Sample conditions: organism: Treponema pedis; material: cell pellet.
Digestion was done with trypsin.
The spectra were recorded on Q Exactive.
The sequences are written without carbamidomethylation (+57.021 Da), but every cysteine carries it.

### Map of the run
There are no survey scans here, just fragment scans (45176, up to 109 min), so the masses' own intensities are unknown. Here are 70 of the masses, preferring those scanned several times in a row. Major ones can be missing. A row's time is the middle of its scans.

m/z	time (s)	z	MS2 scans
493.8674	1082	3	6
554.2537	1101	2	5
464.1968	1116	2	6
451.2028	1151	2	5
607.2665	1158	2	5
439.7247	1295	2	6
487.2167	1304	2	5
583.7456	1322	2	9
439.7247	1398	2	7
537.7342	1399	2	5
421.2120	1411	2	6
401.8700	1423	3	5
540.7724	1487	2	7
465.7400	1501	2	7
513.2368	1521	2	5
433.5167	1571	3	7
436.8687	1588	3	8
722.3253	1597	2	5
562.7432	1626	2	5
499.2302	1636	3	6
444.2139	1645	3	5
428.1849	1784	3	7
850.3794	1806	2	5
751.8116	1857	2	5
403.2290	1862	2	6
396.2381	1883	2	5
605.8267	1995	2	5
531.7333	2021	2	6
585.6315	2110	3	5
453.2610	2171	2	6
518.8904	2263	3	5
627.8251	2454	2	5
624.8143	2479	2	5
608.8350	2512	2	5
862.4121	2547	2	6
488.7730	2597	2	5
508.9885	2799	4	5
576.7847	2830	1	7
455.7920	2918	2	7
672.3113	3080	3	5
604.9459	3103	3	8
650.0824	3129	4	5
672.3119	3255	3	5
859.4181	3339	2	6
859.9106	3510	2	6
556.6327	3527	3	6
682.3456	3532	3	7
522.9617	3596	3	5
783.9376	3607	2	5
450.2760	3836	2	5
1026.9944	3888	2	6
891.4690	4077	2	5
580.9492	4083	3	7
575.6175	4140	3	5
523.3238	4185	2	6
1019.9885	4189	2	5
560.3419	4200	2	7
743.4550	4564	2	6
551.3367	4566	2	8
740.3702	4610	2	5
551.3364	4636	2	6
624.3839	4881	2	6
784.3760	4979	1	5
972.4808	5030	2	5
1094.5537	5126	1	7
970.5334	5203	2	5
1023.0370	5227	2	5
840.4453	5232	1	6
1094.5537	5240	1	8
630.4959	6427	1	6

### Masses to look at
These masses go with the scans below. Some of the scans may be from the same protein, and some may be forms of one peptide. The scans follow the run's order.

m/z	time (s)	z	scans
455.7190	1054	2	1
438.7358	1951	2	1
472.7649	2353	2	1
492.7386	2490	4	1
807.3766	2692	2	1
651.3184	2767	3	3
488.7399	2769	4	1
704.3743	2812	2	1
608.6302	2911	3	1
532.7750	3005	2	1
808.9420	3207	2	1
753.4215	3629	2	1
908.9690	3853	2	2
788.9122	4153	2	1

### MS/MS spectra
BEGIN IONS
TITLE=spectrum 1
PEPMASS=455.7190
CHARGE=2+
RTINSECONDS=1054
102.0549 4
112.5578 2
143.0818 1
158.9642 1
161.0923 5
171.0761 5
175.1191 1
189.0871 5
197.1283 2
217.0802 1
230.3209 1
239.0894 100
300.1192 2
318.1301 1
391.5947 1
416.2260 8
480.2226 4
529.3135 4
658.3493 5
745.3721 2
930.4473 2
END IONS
Best match: TSEIGTM[+15.9949]R
Assignment confidence: 90%
Source protein: ABC transporter permease (TPE_1913, S5ZP39, Treponema pedis)
What each peak is: 175.1191: y1, 480.2226: y4, 189.0871: b2, 318.1301: b3, 416.2260: y4-CH4SO, 658.3493: y6-CH4SO, 171.0761: b2-H2O, 300.1192: b3-H2O, 161.0923: a2, 102.0549: imm. E

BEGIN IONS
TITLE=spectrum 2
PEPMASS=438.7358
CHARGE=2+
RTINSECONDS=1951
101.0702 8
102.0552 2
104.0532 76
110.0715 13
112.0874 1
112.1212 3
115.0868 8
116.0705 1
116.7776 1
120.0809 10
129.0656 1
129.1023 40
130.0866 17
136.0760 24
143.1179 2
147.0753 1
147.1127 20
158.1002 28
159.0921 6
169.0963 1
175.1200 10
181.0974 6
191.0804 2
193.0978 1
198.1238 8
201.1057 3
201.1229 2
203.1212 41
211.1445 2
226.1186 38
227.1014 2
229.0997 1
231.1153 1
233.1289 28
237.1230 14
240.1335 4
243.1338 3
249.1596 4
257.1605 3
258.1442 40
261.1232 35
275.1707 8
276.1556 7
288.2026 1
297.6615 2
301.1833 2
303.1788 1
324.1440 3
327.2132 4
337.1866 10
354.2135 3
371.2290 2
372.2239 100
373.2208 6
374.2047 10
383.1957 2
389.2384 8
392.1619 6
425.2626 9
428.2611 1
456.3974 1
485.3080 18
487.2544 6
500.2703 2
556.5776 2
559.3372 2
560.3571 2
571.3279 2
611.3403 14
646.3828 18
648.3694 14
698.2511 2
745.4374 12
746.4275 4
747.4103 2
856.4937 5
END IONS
Best match: MPYLPQK
Assignment confidence: 99%
Source protein: ABC transporter permease (TPE_1913, S5ZP39, Treponema pedis)
What each peak is: 147.1127: y1, 275.1707: y2, 372.2239: y3, 485.3080: y4, 648.3694: y5, 373.2208: y6++, 229.0997: b2, 392.1619: b3, 129.1023: y1-H2O, 130.0866: y1-NH3, 257.1605: y2-H2O, 258.1442: y2-NH3, 354.2135: y3-H2O, 201.1057: a2, 198.1238: int(PQ-CO), 211.1445: int(LP), 226.1186: int(PQ), 233.1289: int(PY-CO), 261.1232: int(PY), 374.2047: int(PYL), 101.0702: imm. Q, 104.0532: imm. M, 136.0760: imm. Y

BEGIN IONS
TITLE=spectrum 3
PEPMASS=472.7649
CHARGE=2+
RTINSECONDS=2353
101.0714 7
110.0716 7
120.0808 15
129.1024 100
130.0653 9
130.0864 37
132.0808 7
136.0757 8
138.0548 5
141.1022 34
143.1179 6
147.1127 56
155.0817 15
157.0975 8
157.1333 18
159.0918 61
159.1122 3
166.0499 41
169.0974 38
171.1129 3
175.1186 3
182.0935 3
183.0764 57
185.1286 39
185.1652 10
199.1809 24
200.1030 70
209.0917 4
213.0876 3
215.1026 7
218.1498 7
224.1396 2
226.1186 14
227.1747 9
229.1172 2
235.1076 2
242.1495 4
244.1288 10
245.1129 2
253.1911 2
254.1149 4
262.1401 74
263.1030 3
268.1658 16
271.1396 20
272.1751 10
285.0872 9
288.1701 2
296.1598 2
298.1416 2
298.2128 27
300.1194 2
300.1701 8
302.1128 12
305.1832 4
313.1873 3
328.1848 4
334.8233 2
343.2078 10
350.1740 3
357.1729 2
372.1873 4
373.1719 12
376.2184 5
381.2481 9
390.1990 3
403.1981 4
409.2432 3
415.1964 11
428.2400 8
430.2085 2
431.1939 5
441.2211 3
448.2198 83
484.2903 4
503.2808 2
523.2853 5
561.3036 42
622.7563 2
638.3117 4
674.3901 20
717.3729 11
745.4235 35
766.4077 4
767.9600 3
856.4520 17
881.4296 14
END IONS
Best match: AQALLWDK
Assignment confidence: 99%
Source protein: ABC transporter permease (TPE_1913, S5ZP39, Treponema pedis)
What each peak is: 147.1127: y1, 262.1401: y2, 448.2198: y3, 561.3036: y4, 674.3901: y5, 745.4235: y6, 200.1030: b2, 271.1396: b3, 129.1024: y1-H2O, 130.0864: y1-NH3, 244.1288: y2-H2O, 245.1129: y2-NH3, 430.2085: y3-H2O, 431.1939: y3-NH3, 856.4520: y7-NH3, 428.2400: y7-H2O++, 182.0935: b2-H2O, 183.0764: b2-NH3, 254.1149: b3-NH3, 157.1333: int(AL-CO), 185.1286: int(AL), 199.1809: int(LL-CO), 227.1747: int(LL), 272.1751: int(LW-CO), 298.2128: int(ALL), 300.1701: int(LW), 302.1128: int(WD), 313.1873: int(QAL), 415.1964: int(LWD), 484.2903: int(ALLW), 101.0714: imm. Q, 159.0918: imm. W

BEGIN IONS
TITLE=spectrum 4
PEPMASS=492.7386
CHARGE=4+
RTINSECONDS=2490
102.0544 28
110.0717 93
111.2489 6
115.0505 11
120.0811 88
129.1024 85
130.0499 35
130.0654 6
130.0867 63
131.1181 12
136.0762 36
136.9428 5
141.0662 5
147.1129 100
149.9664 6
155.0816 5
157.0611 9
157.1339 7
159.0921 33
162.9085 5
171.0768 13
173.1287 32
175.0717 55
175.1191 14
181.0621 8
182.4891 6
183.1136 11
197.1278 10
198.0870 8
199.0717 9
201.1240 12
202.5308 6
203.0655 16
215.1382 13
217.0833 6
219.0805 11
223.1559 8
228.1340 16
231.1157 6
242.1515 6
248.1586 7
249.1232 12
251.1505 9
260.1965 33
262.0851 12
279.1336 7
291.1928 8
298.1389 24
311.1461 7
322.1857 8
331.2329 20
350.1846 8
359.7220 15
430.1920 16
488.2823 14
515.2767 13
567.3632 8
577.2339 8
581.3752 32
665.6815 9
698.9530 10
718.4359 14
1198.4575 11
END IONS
Best match: DSLNM[+15.9949]ADTEAWHHIAIK
Assignment confidence: 99%
Source protein: ABC transporter permease (TPE_1913, S5ZP39, Treponema pedis)
What each peak is: 147.1129: y1, 260.1965: y2, 331.2329: y3, 581.3752: y5, 291.1928: y5++, 718.4359: y6, 359.7220: y6++, 488.2823: y8++, 203.0655: b2, 430.1920: b4, 577.2339: b5, 129.1024: y1-H2O, 130.0867: y1-NH3, 298.1389: b3-H2O, 175.0717: a2, 173.1287: int(SL-CO), 183.1136: int(SL-H2O), 199.0717: int(DT-H2O), 201.1240: int(SL), 217.0833: int(DT), 219.0805: int(M[+15.9949]A), 223.1559: int(HI-CO), 228.1340: int(LN), 251.1505: int(HI), 262.0851: int(NM[+15.9949]), 322.1857: int(HIA), 102.0544: imm. E, 110.0717: imm. H, 159.0921: imm. W

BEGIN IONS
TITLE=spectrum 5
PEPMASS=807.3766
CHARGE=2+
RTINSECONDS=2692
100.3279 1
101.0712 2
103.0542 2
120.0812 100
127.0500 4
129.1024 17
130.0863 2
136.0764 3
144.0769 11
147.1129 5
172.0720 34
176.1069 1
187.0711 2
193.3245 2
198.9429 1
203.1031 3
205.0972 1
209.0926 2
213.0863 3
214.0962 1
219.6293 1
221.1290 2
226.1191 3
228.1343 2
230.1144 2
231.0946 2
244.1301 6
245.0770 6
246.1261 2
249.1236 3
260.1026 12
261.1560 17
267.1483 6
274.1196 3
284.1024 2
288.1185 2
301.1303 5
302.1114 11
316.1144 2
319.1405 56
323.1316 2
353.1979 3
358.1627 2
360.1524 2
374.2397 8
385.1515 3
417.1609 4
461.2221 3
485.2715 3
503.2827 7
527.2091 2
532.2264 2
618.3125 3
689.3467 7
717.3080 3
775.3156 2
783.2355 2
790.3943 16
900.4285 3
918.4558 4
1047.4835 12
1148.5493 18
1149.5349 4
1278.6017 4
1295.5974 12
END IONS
Best match: NGFFTEQTADELNK
Assignment confidence: 99%
Source protein: ABC transporter permease (TPE_1913, S5ZP39, Treponema pedis)
What each peak is: 147.1129: y1, 261.1560: y2, 374.2397: y3, 503.2827: y4, 618.3125: y5, 689.3467: y6, 790.3943: y7, 918.4558: y8, 1148.5493: y10, 172.0720: b2, 319.1405: b3, 129.1024: y1-H2O, 130.0863: y1-NH3, 244.1301: y2-NH3, 485.2715: y4-H2O, 301.1303: b3-H2O, 302.1114: b3-NH3, 144.0769: a2, 187.0711: int(AD), 205.0972: int(GF), 221.1290: int(FT-CO), 228.1343: int(LN), 230.1144: int(QT), 245.0770: int(DE), 249.1236: int(FT), 288.1185: int(TAD), 316.1144: int(ADE), 358.1627: int(DEL), 417.1609: int(TADE), 101.0712: imm. Q, 120.0812: imm. F

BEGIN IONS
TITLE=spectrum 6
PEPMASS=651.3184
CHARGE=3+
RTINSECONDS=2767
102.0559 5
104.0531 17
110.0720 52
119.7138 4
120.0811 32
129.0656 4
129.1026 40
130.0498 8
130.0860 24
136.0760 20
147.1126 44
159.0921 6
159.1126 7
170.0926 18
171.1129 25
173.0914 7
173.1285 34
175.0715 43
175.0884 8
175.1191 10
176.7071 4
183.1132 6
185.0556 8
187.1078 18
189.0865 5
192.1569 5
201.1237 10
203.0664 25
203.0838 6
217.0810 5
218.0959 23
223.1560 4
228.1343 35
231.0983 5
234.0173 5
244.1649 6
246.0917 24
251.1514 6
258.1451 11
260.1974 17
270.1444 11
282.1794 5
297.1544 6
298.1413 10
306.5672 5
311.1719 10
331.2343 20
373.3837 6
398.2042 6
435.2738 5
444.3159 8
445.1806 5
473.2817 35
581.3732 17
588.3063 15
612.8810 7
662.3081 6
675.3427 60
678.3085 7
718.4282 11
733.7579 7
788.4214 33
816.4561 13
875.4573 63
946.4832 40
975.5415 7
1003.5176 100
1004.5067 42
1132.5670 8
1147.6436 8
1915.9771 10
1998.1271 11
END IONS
Relative to scan 4, the neutral mass is about 15.99 Da lighter. Recurring here: that scan's b2, y1, y2, y3, y5 and y6.
Best match: DSLNMADTEAWHHIAIK
Assignment confidence: 99%
Source protein: ABC transporter permease (TPE_1913, S5ZP39, Treponema pedis)
What each peak is: 147.1126: y1, 260.1974: y2, 331.2343: y3, 444.3159: y4, 581.3732: y5, 718.4282: y6, 975.5415: y8, 875.4573: y15++, 203.0664: b2, 129.1026: y1-H2O, 130.0860: y1-NH3, 185.0556: b2-H2O, 298.1413: b3-H2O, 175.0715: a2, 435.2738: int(HIAI), 102.0559: imm. E, 104.0531: imm. M, 110.0720: imm. H, 159.0921: imm. W
Likely co-fragmented peptide: VSIGASLSDIANR (2+), giving 175.1191: y1, 187.1078: b2, 473.2817: y4, 588.3063: y5, 675.3427: y6, 788.4214: y7, 1003.5176: y10

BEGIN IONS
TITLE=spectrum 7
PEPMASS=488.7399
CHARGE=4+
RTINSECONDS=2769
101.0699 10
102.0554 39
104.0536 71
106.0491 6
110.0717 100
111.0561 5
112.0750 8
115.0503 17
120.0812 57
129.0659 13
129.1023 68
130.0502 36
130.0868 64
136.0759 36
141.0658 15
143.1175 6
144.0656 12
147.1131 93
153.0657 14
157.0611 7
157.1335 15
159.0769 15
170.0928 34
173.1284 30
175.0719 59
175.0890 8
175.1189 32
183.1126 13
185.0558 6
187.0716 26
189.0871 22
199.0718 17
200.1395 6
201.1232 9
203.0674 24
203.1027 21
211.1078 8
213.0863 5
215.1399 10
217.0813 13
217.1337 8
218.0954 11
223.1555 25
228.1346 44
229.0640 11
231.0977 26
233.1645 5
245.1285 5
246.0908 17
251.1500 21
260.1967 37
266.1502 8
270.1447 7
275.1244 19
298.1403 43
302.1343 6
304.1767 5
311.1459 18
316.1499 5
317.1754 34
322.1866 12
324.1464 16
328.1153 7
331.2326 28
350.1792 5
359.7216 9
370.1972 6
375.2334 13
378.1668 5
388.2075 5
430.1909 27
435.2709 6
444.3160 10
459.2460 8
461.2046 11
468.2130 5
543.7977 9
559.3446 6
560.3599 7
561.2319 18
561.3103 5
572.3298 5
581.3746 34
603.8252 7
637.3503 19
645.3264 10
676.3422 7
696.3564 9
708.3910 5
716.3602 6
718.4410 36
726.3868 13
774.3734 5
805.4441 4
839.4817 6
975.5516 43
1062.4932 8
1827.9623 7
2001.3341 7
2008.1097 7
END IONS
The same neutral mass as scan 6, at another charge and at about the same time. The peaks in common include that scan's b2, y1, y2, y3, y4, y5, y6 and y8.
Best match: DSLNMADTEAWHHIAIK
Assignment confidence: 99%
Source protein: ABC transporter permease (TPE_1913, S5ZP39, Treponema pedis)
What each peak is: 147.1131: y1, 260.1967: y2, 331.2326: y3, 444.3160: y4, 581.3746: y5, 718.4410: y6, 359.7216: y6++, 975.5516: y8, 696.3564: y12++, 203.0674: b2, 316.1499: b3, 430.1909: b4, 561.2319: b5, 129.1023: y1-H2O, 130.0868: y1-NH3, 543.7977: y9-H2O++, 185.0558: b2-H2O, 298.1403: b3-H2O, 175.0719: a2, 302.1343: int(TEA), 322.1866: int(HIA), 388.2075: int(HHI), 435.2709: int(HIAI), 459.2460: int(HHIA), 461.2046: int(WHH), 102.0554: imm. E, 104.0536: imm. M, 110.0717: imm. H

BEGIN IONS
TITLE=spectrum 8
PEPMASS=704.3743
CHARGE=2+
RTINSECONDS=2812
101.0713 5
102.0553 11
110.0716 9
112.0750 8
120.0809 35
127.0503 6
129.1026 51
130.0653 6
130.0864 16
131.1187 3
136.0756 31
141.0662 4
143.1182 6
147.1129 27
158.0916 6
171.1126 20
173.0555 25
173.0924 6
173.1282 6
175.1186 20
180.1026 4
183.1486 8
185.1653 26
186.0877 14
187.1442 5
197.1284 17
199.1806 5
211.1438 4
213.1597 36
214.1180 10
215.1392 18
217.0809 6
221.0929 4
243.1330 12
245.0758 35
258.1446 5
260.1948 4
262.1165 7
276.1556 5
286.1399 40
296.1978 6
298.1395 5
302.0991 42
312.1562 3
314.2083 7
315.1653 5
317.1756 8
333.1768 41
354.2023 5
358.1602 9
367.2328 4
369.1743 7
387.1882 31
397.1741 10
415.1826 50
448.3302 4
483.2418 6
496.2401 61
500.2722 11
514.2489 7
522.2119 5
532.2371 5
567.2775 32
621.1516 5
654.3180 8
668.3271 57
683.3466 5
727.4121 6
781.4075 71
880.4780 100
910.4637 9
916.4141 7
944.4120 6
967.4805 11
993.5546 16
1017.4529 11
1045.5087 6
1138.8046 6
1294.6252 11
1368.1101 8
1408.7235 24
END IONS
Best match: IGDEIVITAYGEK
Assignment confidence: 99%
Source protein: ABC transporter permease (TPE_1913, S5ZP39, Treponema pedis)
What each peak is: 147.1129: y1, 276.1556: y2, 333.1768: y3, 496.2401: y4, 567.2775: y5, 668.3271: y6, 781.4075: y7, 880.4780: y8, 993.5546: y9, 171.1126: b2, 286.1399: b3, 415.1826: b4, 129.1026: y1-H2O, 130.0864: y1-NH3, 315.1653: y3-H2O, 397.1741: b4-H2O, 143.1182: a2, 258.1446: a3, 387.1882: a4, 173.0555: int(GD), 173.0924: int(TA), 185.1653: int(IV-CO), 187.1442: int(IT-CO), 197.1284: int(IT-H2O), 213.1597: int(IV), 215.1392: int(IT), 217.0809: int(DE-CO), 221.0929: int(YG), 243.1330: int(EI), 245.0758: int(DE), 296.1978: int(VIT-H2O), 302.0991: int(GDE), 314.2083: int(VIT), 358.1602: int(DEI), 102.0553: imm. E, 136.0756: imm. Y

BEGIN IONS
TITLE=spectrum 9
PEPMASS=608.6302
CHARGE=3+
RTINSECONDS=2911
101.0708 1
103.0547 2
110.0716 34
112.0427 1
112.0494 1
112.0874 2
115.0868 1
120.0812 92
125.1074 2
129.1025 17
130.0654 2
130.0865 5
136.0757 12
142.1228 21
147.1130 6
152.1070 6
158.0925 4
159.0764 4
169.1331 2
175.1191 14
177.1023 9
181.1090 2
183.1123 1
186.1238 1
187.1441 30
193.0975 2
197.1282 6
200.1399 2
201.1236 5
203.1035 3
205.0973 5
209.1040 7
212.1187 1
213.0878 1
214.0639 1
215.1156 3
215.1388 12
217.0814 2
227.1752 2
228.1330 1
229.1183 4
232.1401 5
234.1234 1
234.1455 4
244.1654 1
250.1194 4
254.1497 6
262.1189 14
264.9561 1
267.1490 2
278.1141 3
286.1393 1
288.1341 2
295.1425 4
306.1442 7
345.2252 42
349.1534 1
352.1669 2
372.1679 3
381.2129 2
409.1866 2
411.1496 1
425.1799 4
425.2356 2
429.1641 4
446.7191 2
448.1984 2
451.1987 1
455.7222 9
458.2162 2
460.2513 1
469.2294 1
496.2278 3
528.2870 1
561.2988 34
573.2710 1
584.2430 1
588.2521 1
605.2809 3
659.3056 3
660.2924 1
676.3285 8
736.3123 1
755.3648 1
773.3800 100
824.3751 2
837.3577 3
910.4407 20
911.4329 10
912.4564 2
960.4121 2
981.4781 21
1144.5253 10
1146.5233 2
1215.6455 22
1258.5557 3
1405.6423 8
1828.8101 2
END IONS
Best match: ITGFFNYAHPDTDIGR
Assignment confidence: 99%
Source protein: ABC transporter permease (TPE_1913, S5ZP39, Treponema pedis)
What each peak is: 175.1191: y1, 232.1401: y2, 345.2252: y3, 460.2513: y4, 561.2988: y5, 676.3285: y6, 773.3800: y7, 910.4407: y8, 455.7222: y8++, 981.4781: y9, 1144.5253: y10, 1405.6423: y12, 215.1388: b2, 158.0925: y1-NH3, 215.1156: y2-NH3, 659.3056: y6-NH3, 755.3648: y7-H2O, 446.7191: y8-H2O++, 197.1282: b2-H2O, 254.1497: b3-H2O, 187.1441: a2, 244.1654: a3, 159.0764: int(TG), 177.1023: int(GF-CO), 181.1090: int(AH-CO), 201.1236: int(DI-CO), 205.0973: int(GF), 209.1040: int(AH), 213.0878: int(PD), 217.0814: int(DT), 229.1183: int(DI), 234.1234: int(FN-CO), 250.1194: int(NY-CO), 262.1189: int(FN), 267.1490: int(FF-CO), 278.1141: int(NY), 286.1393: int(DIG), 288.1341: int(TGF-H2O), 295.1425: int(FF), 306.1442: int(TGF), 349.1534: int(NYA), 352.1669: int(GFF), 372.1679: int(YAH), 409.1866: int(FFN), 425.1799: int(FNY), 429.1641: int(PDTD), 110.0716: imm. H, 112.0874: imm. R-NH3, 120.0812: imm. F, 136.0757: imm. Y

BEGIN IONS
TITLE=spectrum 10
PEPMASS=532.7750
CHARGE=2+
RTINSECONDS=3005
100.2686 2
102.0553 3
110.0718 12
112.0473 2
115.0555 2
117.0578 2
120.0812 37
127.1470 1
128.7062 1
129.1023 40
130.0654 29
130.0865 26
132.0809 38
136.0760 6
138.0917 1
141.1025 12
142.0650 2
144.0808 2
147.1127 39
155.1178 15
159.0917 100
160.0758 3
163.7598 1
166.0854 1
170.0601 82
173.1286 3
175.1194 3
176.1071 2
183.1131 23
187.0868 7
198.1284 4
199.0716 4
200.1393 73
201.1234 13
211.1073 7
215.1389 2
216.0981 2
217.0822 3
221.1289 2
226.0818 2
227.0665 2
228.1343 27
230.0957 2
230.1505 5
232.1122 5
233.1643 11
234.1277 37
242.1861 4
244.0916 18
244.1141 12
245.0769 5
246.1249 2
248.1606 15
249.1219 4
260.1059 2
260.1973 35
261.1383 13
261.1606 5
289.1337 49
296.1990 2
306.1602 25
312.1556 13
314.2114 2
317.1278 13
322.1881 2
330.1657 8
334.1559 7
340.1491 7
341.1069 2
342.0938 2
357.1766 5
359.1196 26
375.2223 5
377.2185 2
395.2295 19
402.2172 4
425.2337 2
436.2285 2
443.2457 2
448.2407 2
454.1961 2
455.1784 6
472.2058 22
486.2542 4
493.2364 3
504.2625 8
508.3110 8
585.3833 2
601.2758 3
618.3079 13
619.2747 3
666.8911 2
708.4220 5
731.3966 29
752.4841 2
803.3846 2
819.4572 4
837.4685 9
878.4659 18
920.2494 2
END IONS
Best match: WFLNEDIK
Assignment confidence: 99%
Source protein: ABC transporter permease (TPE_1913, S5ZP39, Treponema pedis)
What each peak is: 147.1127: y1, 260.1973: y2, 375.2223: y3, 504.2625: y4, 618.3079: y5, 731.3966: y6, 878.4659: y7, 334.1559: b2, 129.1023: y1-H2O, 130.0865: y1-NH3, 242.1861: y2-H2O, 486.2542: y4-H2O, 601.2758: y5-NH3, 306.1602: a2, 341.1069: int(NED-H2O), 357.1766: int(LNE), 359.1196: int(NED), 472.2058: int(LNED), 102.0553: imm. E, 120.0812: imm. F, 159.0917: imm. W

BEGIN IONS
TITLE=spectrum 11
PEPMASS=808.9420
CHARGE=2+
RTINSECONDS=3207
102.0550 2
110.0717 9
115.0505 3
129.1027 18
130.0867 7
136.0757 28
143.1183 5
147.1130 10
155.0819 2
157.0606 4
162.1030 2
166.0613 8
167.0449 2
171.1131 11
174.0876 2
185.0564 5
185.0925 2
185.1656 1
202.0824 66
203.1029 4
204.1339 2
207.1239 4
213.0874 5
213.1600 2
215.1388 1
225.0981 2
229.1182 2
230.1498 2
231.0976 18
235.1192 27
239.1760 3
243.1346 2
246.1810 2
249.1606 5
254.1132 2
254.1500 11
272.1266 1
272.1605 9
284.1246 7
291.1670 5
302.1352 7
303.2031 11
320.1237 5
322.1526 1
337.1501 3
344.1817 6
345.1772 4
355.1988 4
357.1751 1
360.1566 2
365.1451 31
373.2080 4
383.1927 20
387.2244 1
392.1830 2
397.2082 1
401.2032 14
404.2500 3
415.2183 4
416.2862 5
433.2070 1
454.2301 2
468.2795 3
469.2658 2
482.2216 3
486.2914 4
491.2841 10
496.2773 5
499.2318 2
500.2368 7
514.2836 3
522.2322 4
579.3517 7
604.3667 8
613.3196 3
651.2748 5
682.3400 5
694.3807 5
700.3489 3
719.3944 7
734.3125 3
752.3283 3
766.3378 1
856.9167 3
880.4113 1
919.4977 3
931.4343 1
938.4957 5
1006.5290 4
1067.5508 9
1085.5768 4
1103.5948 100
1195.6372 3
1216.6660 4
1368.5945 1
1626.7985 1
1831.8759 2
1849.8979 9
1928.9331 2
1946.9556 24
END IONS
Best match: VATEIPSSIDLSLSGK
Assignment confidence: 99%
Source protein: ABC transporter permease (TPE_1913, S5ZP39, Treponema pedis)
What each peak is: 147.1130: y1, 204.1339: y2, 291.1670: y3, 404.2500: y4, 491.2841: y5, 604.3667: y6, 719.3944: y7, 1103.5948: y11, 1216.6660: y12, 171.1131: b2, 272.1605: b3, 401.2032: b4, 514.2836: b5, 129.1027: y1-H2O, 130.0867: y1-NH3, 387.2244: y4-NH3, 1085.5768: y11-H2O, 254.1500: b3-H2O, 383.1927: b4-H2O, 496.2773: b5-H2O, 143.1183: a2, 373.2080: a4, 486.2914: a5, 254.1132: int(PSS-H2O), 272.1266: int(PSS), 284.1246: int(ATE-H2O), 302.1352: int(ATE), 344.1817: int(TEI), 345.1772: int(SLSG), 415.2183: int(ATEI), 500.2368: int(PSSID), 613.3196: int(PSSIDL), 102.0550: imm. E
Likely co-fragmented peptide: SNYIPHSAEETKEMLDYIGVK (3+), giving 202.0824: b2, 246.1810: y2, 303.2031: y3, 365.1451: b3, 416.2862: y4, 579.3517: y5, 694.3807: y6, 938.4957: y8, 1067.5508: y9, 1195.6372: y10, 1849.8979: y16, 1946.9556: y17

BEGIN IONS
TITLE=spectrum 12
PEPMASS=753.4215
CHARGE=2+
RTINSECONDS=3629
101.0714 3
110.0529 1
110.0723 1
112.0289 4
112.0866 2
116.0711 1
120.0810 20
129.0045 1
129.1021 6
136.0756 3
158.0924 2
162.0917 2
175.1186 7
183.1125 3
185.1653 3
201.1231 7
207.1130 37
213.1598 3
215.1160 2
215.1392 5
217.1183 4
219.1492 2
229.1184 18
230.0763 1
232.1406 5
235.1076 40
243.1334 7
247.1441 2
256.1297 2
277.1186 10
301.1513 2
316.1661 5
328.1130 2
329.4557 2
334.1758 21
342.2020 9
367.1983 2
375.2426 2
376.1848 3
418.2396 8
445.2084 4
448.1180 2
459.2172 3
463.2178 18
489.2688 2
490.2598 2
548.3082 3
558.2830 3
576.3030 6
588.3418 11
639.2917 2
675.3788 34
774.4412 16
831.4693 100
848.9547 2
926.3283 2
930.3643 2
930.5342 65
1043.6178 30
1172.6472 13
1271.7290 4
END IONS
Best match: SFVELVGVSGISVGR
Assignment confidence: 99%
Source protein: ABC transporter permease (TPE_1913, S5ZP39, Treponema pedis)
What each peak is: 175.1186: y1, 232.1406: y2, 418.2396: y4, 588.3418: y6, 774.4412: y8, 930.5342: y10, 1043.6178: y11, 1271.7290: y13, 235.1076: b2, 334.1758: b3, 463.2178: b4, 576.3030: b5, 158.0924: y1-NH3, 215.1160: y2-NH3, 316.1661: b3-H2O, 445.2084: b4-H2O, 207.1130: a2, 548.3082: a5, 183.1125: int(IS-H2O), 185.1653: int(LV-CO), 201.1231: int(IS), 213.1598: int(LV), 215.1392: int(EL-CO), 219.1492: int(FV-CO), 229.1184: int(VE), 243.1334: int(EL), 247.1441: int(FV), 301.1513: int(GVSG), 342.2020: int(VEL), 376.1848: int(FVE), 489.2688: int(FVEL), 112.0866: imm. R-NH3, 120.0810: imm. F

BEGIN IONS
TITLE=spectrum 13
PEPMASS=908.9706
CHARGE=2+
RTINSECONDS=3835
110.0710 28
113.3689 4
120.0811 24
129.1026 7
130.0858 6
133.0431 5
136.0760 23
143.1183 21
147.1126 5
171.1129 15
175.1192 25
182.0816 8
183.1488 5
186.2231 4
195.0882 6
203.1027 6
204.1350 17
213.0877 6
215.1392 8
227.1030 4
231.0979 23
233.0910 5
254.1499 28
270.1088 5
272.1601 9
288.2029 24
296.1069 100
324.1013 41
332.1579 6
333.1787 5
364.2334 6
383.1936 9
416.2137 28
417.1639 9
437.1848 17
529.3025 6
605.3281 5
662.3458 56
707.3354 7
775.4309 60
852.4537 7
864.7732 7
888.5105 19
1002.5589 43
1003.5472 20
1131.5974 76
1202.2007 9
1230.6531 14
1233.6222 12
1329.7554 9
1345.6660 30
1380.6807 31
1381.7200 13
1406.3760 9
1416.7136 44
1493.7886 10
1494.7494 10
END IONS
Best match: GLTEADVENILGSTELR
Assignment confidence: 99%
Source protein: ABC transporter permease (TPE_1913, S5ZP39, Treponema pedis)
What each peak is: 175.1192: y1, 288.2029: y2, 605.3281: y5, 662.3458: y6, 775.4309: y7, 888.5105: y8, 1002.5589: y9, 1131.5974: y10, 1230.6531: y11, 171.1129: b2, 272.1601: b3, 254.1499: b3-H2O, 383.1936: b4-H2O, 143.1183: a2, 203.1027: int(TE-CO), 213.0877: int(TE-H2O), 215.1392: int(LT), 231.0979: int(TE), 417.1639: int(TEAD)

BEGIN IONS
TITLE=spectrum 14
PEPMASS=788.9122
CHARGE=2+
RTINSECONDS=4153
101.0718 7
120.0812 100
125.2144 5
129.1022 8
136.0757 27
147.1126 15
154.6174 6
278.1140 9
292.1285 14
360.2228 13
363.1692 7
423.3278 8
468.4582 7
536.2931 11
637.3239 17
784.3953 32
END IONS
Best match: FGSGFALLFGGYNVK
Assignment confidence: 90%
Source protein: ABC transporter permease (TPE_1913, S5ZP39, Treponema pedis)
What each peak is: 147.1126: y1, 360.2228: y3, 637.3239: y6, 784.3953: y7, 292.1285: b3, 129.1022: y1-H2O, 278.1140: int(YN), 120.0812: imm. F, 136.0757: imm. Y

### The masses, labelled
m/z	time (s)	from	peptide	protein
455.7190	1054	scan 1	TSEIGTM[+15.9949]R	ABC transporter permease (S5ZP39)
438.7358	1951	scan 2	MPYLPQK	ABC transporter permease (S5ZP39)
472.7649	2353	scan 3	AQALLWDK	ABC transporter permease (S5ZP39)
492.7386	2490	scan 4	DSLNM[+15.9949]ADTEAWHHIAIK	ABC transporter permease (S5ZP39)
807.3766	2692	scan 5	NGFFTEQTADELNK	ABC transporter permease (S5ZP39)
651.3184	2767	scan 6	DSLNMADTEAWHHIAIK	ABC transporter permease (S5ZP39)
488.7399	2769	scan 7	DSLNMADTEAWHHIAIK	ABC transporter permease (S5ZP39)
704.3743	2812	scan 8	IGDEIVITAYGEK	ABC transporter permease (S5ZP39)
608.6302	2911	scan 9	ITGFFNYAHPDTDIGR	ABC transporter permease (S5ZP39)
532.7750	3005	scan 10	WFLNEDIK	ABC transporter permease (S5ZP39)
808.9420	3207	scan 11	VATEIPSSIDLSLSGK	ABC transporter permease (S5ZP39)
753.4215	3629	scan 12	SFVELVGVSGISVGR	ABC transporter permease (S5ZP39)
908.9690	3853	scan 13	GLTEADVENILGSTELR	ABC transporter permease (S5ZP39)
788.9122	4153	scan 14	FGSGFALLFGGYNVK	ABC transporter permease (S5ZP39)

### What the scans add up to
- Scans 1, 2, 3, 4, 5, 6, 7, 8, 9, 10, 11, 12, 13 and 14: 12 peptides of ABC transporter permease (TPE_1913, S5ZP39, Treponema pedis). These scans cover residues 71-85, 90-96, 198-210, 218-233, 254-269, 292-325, 328-357, 400-407 and 453-467 of its 508 residues.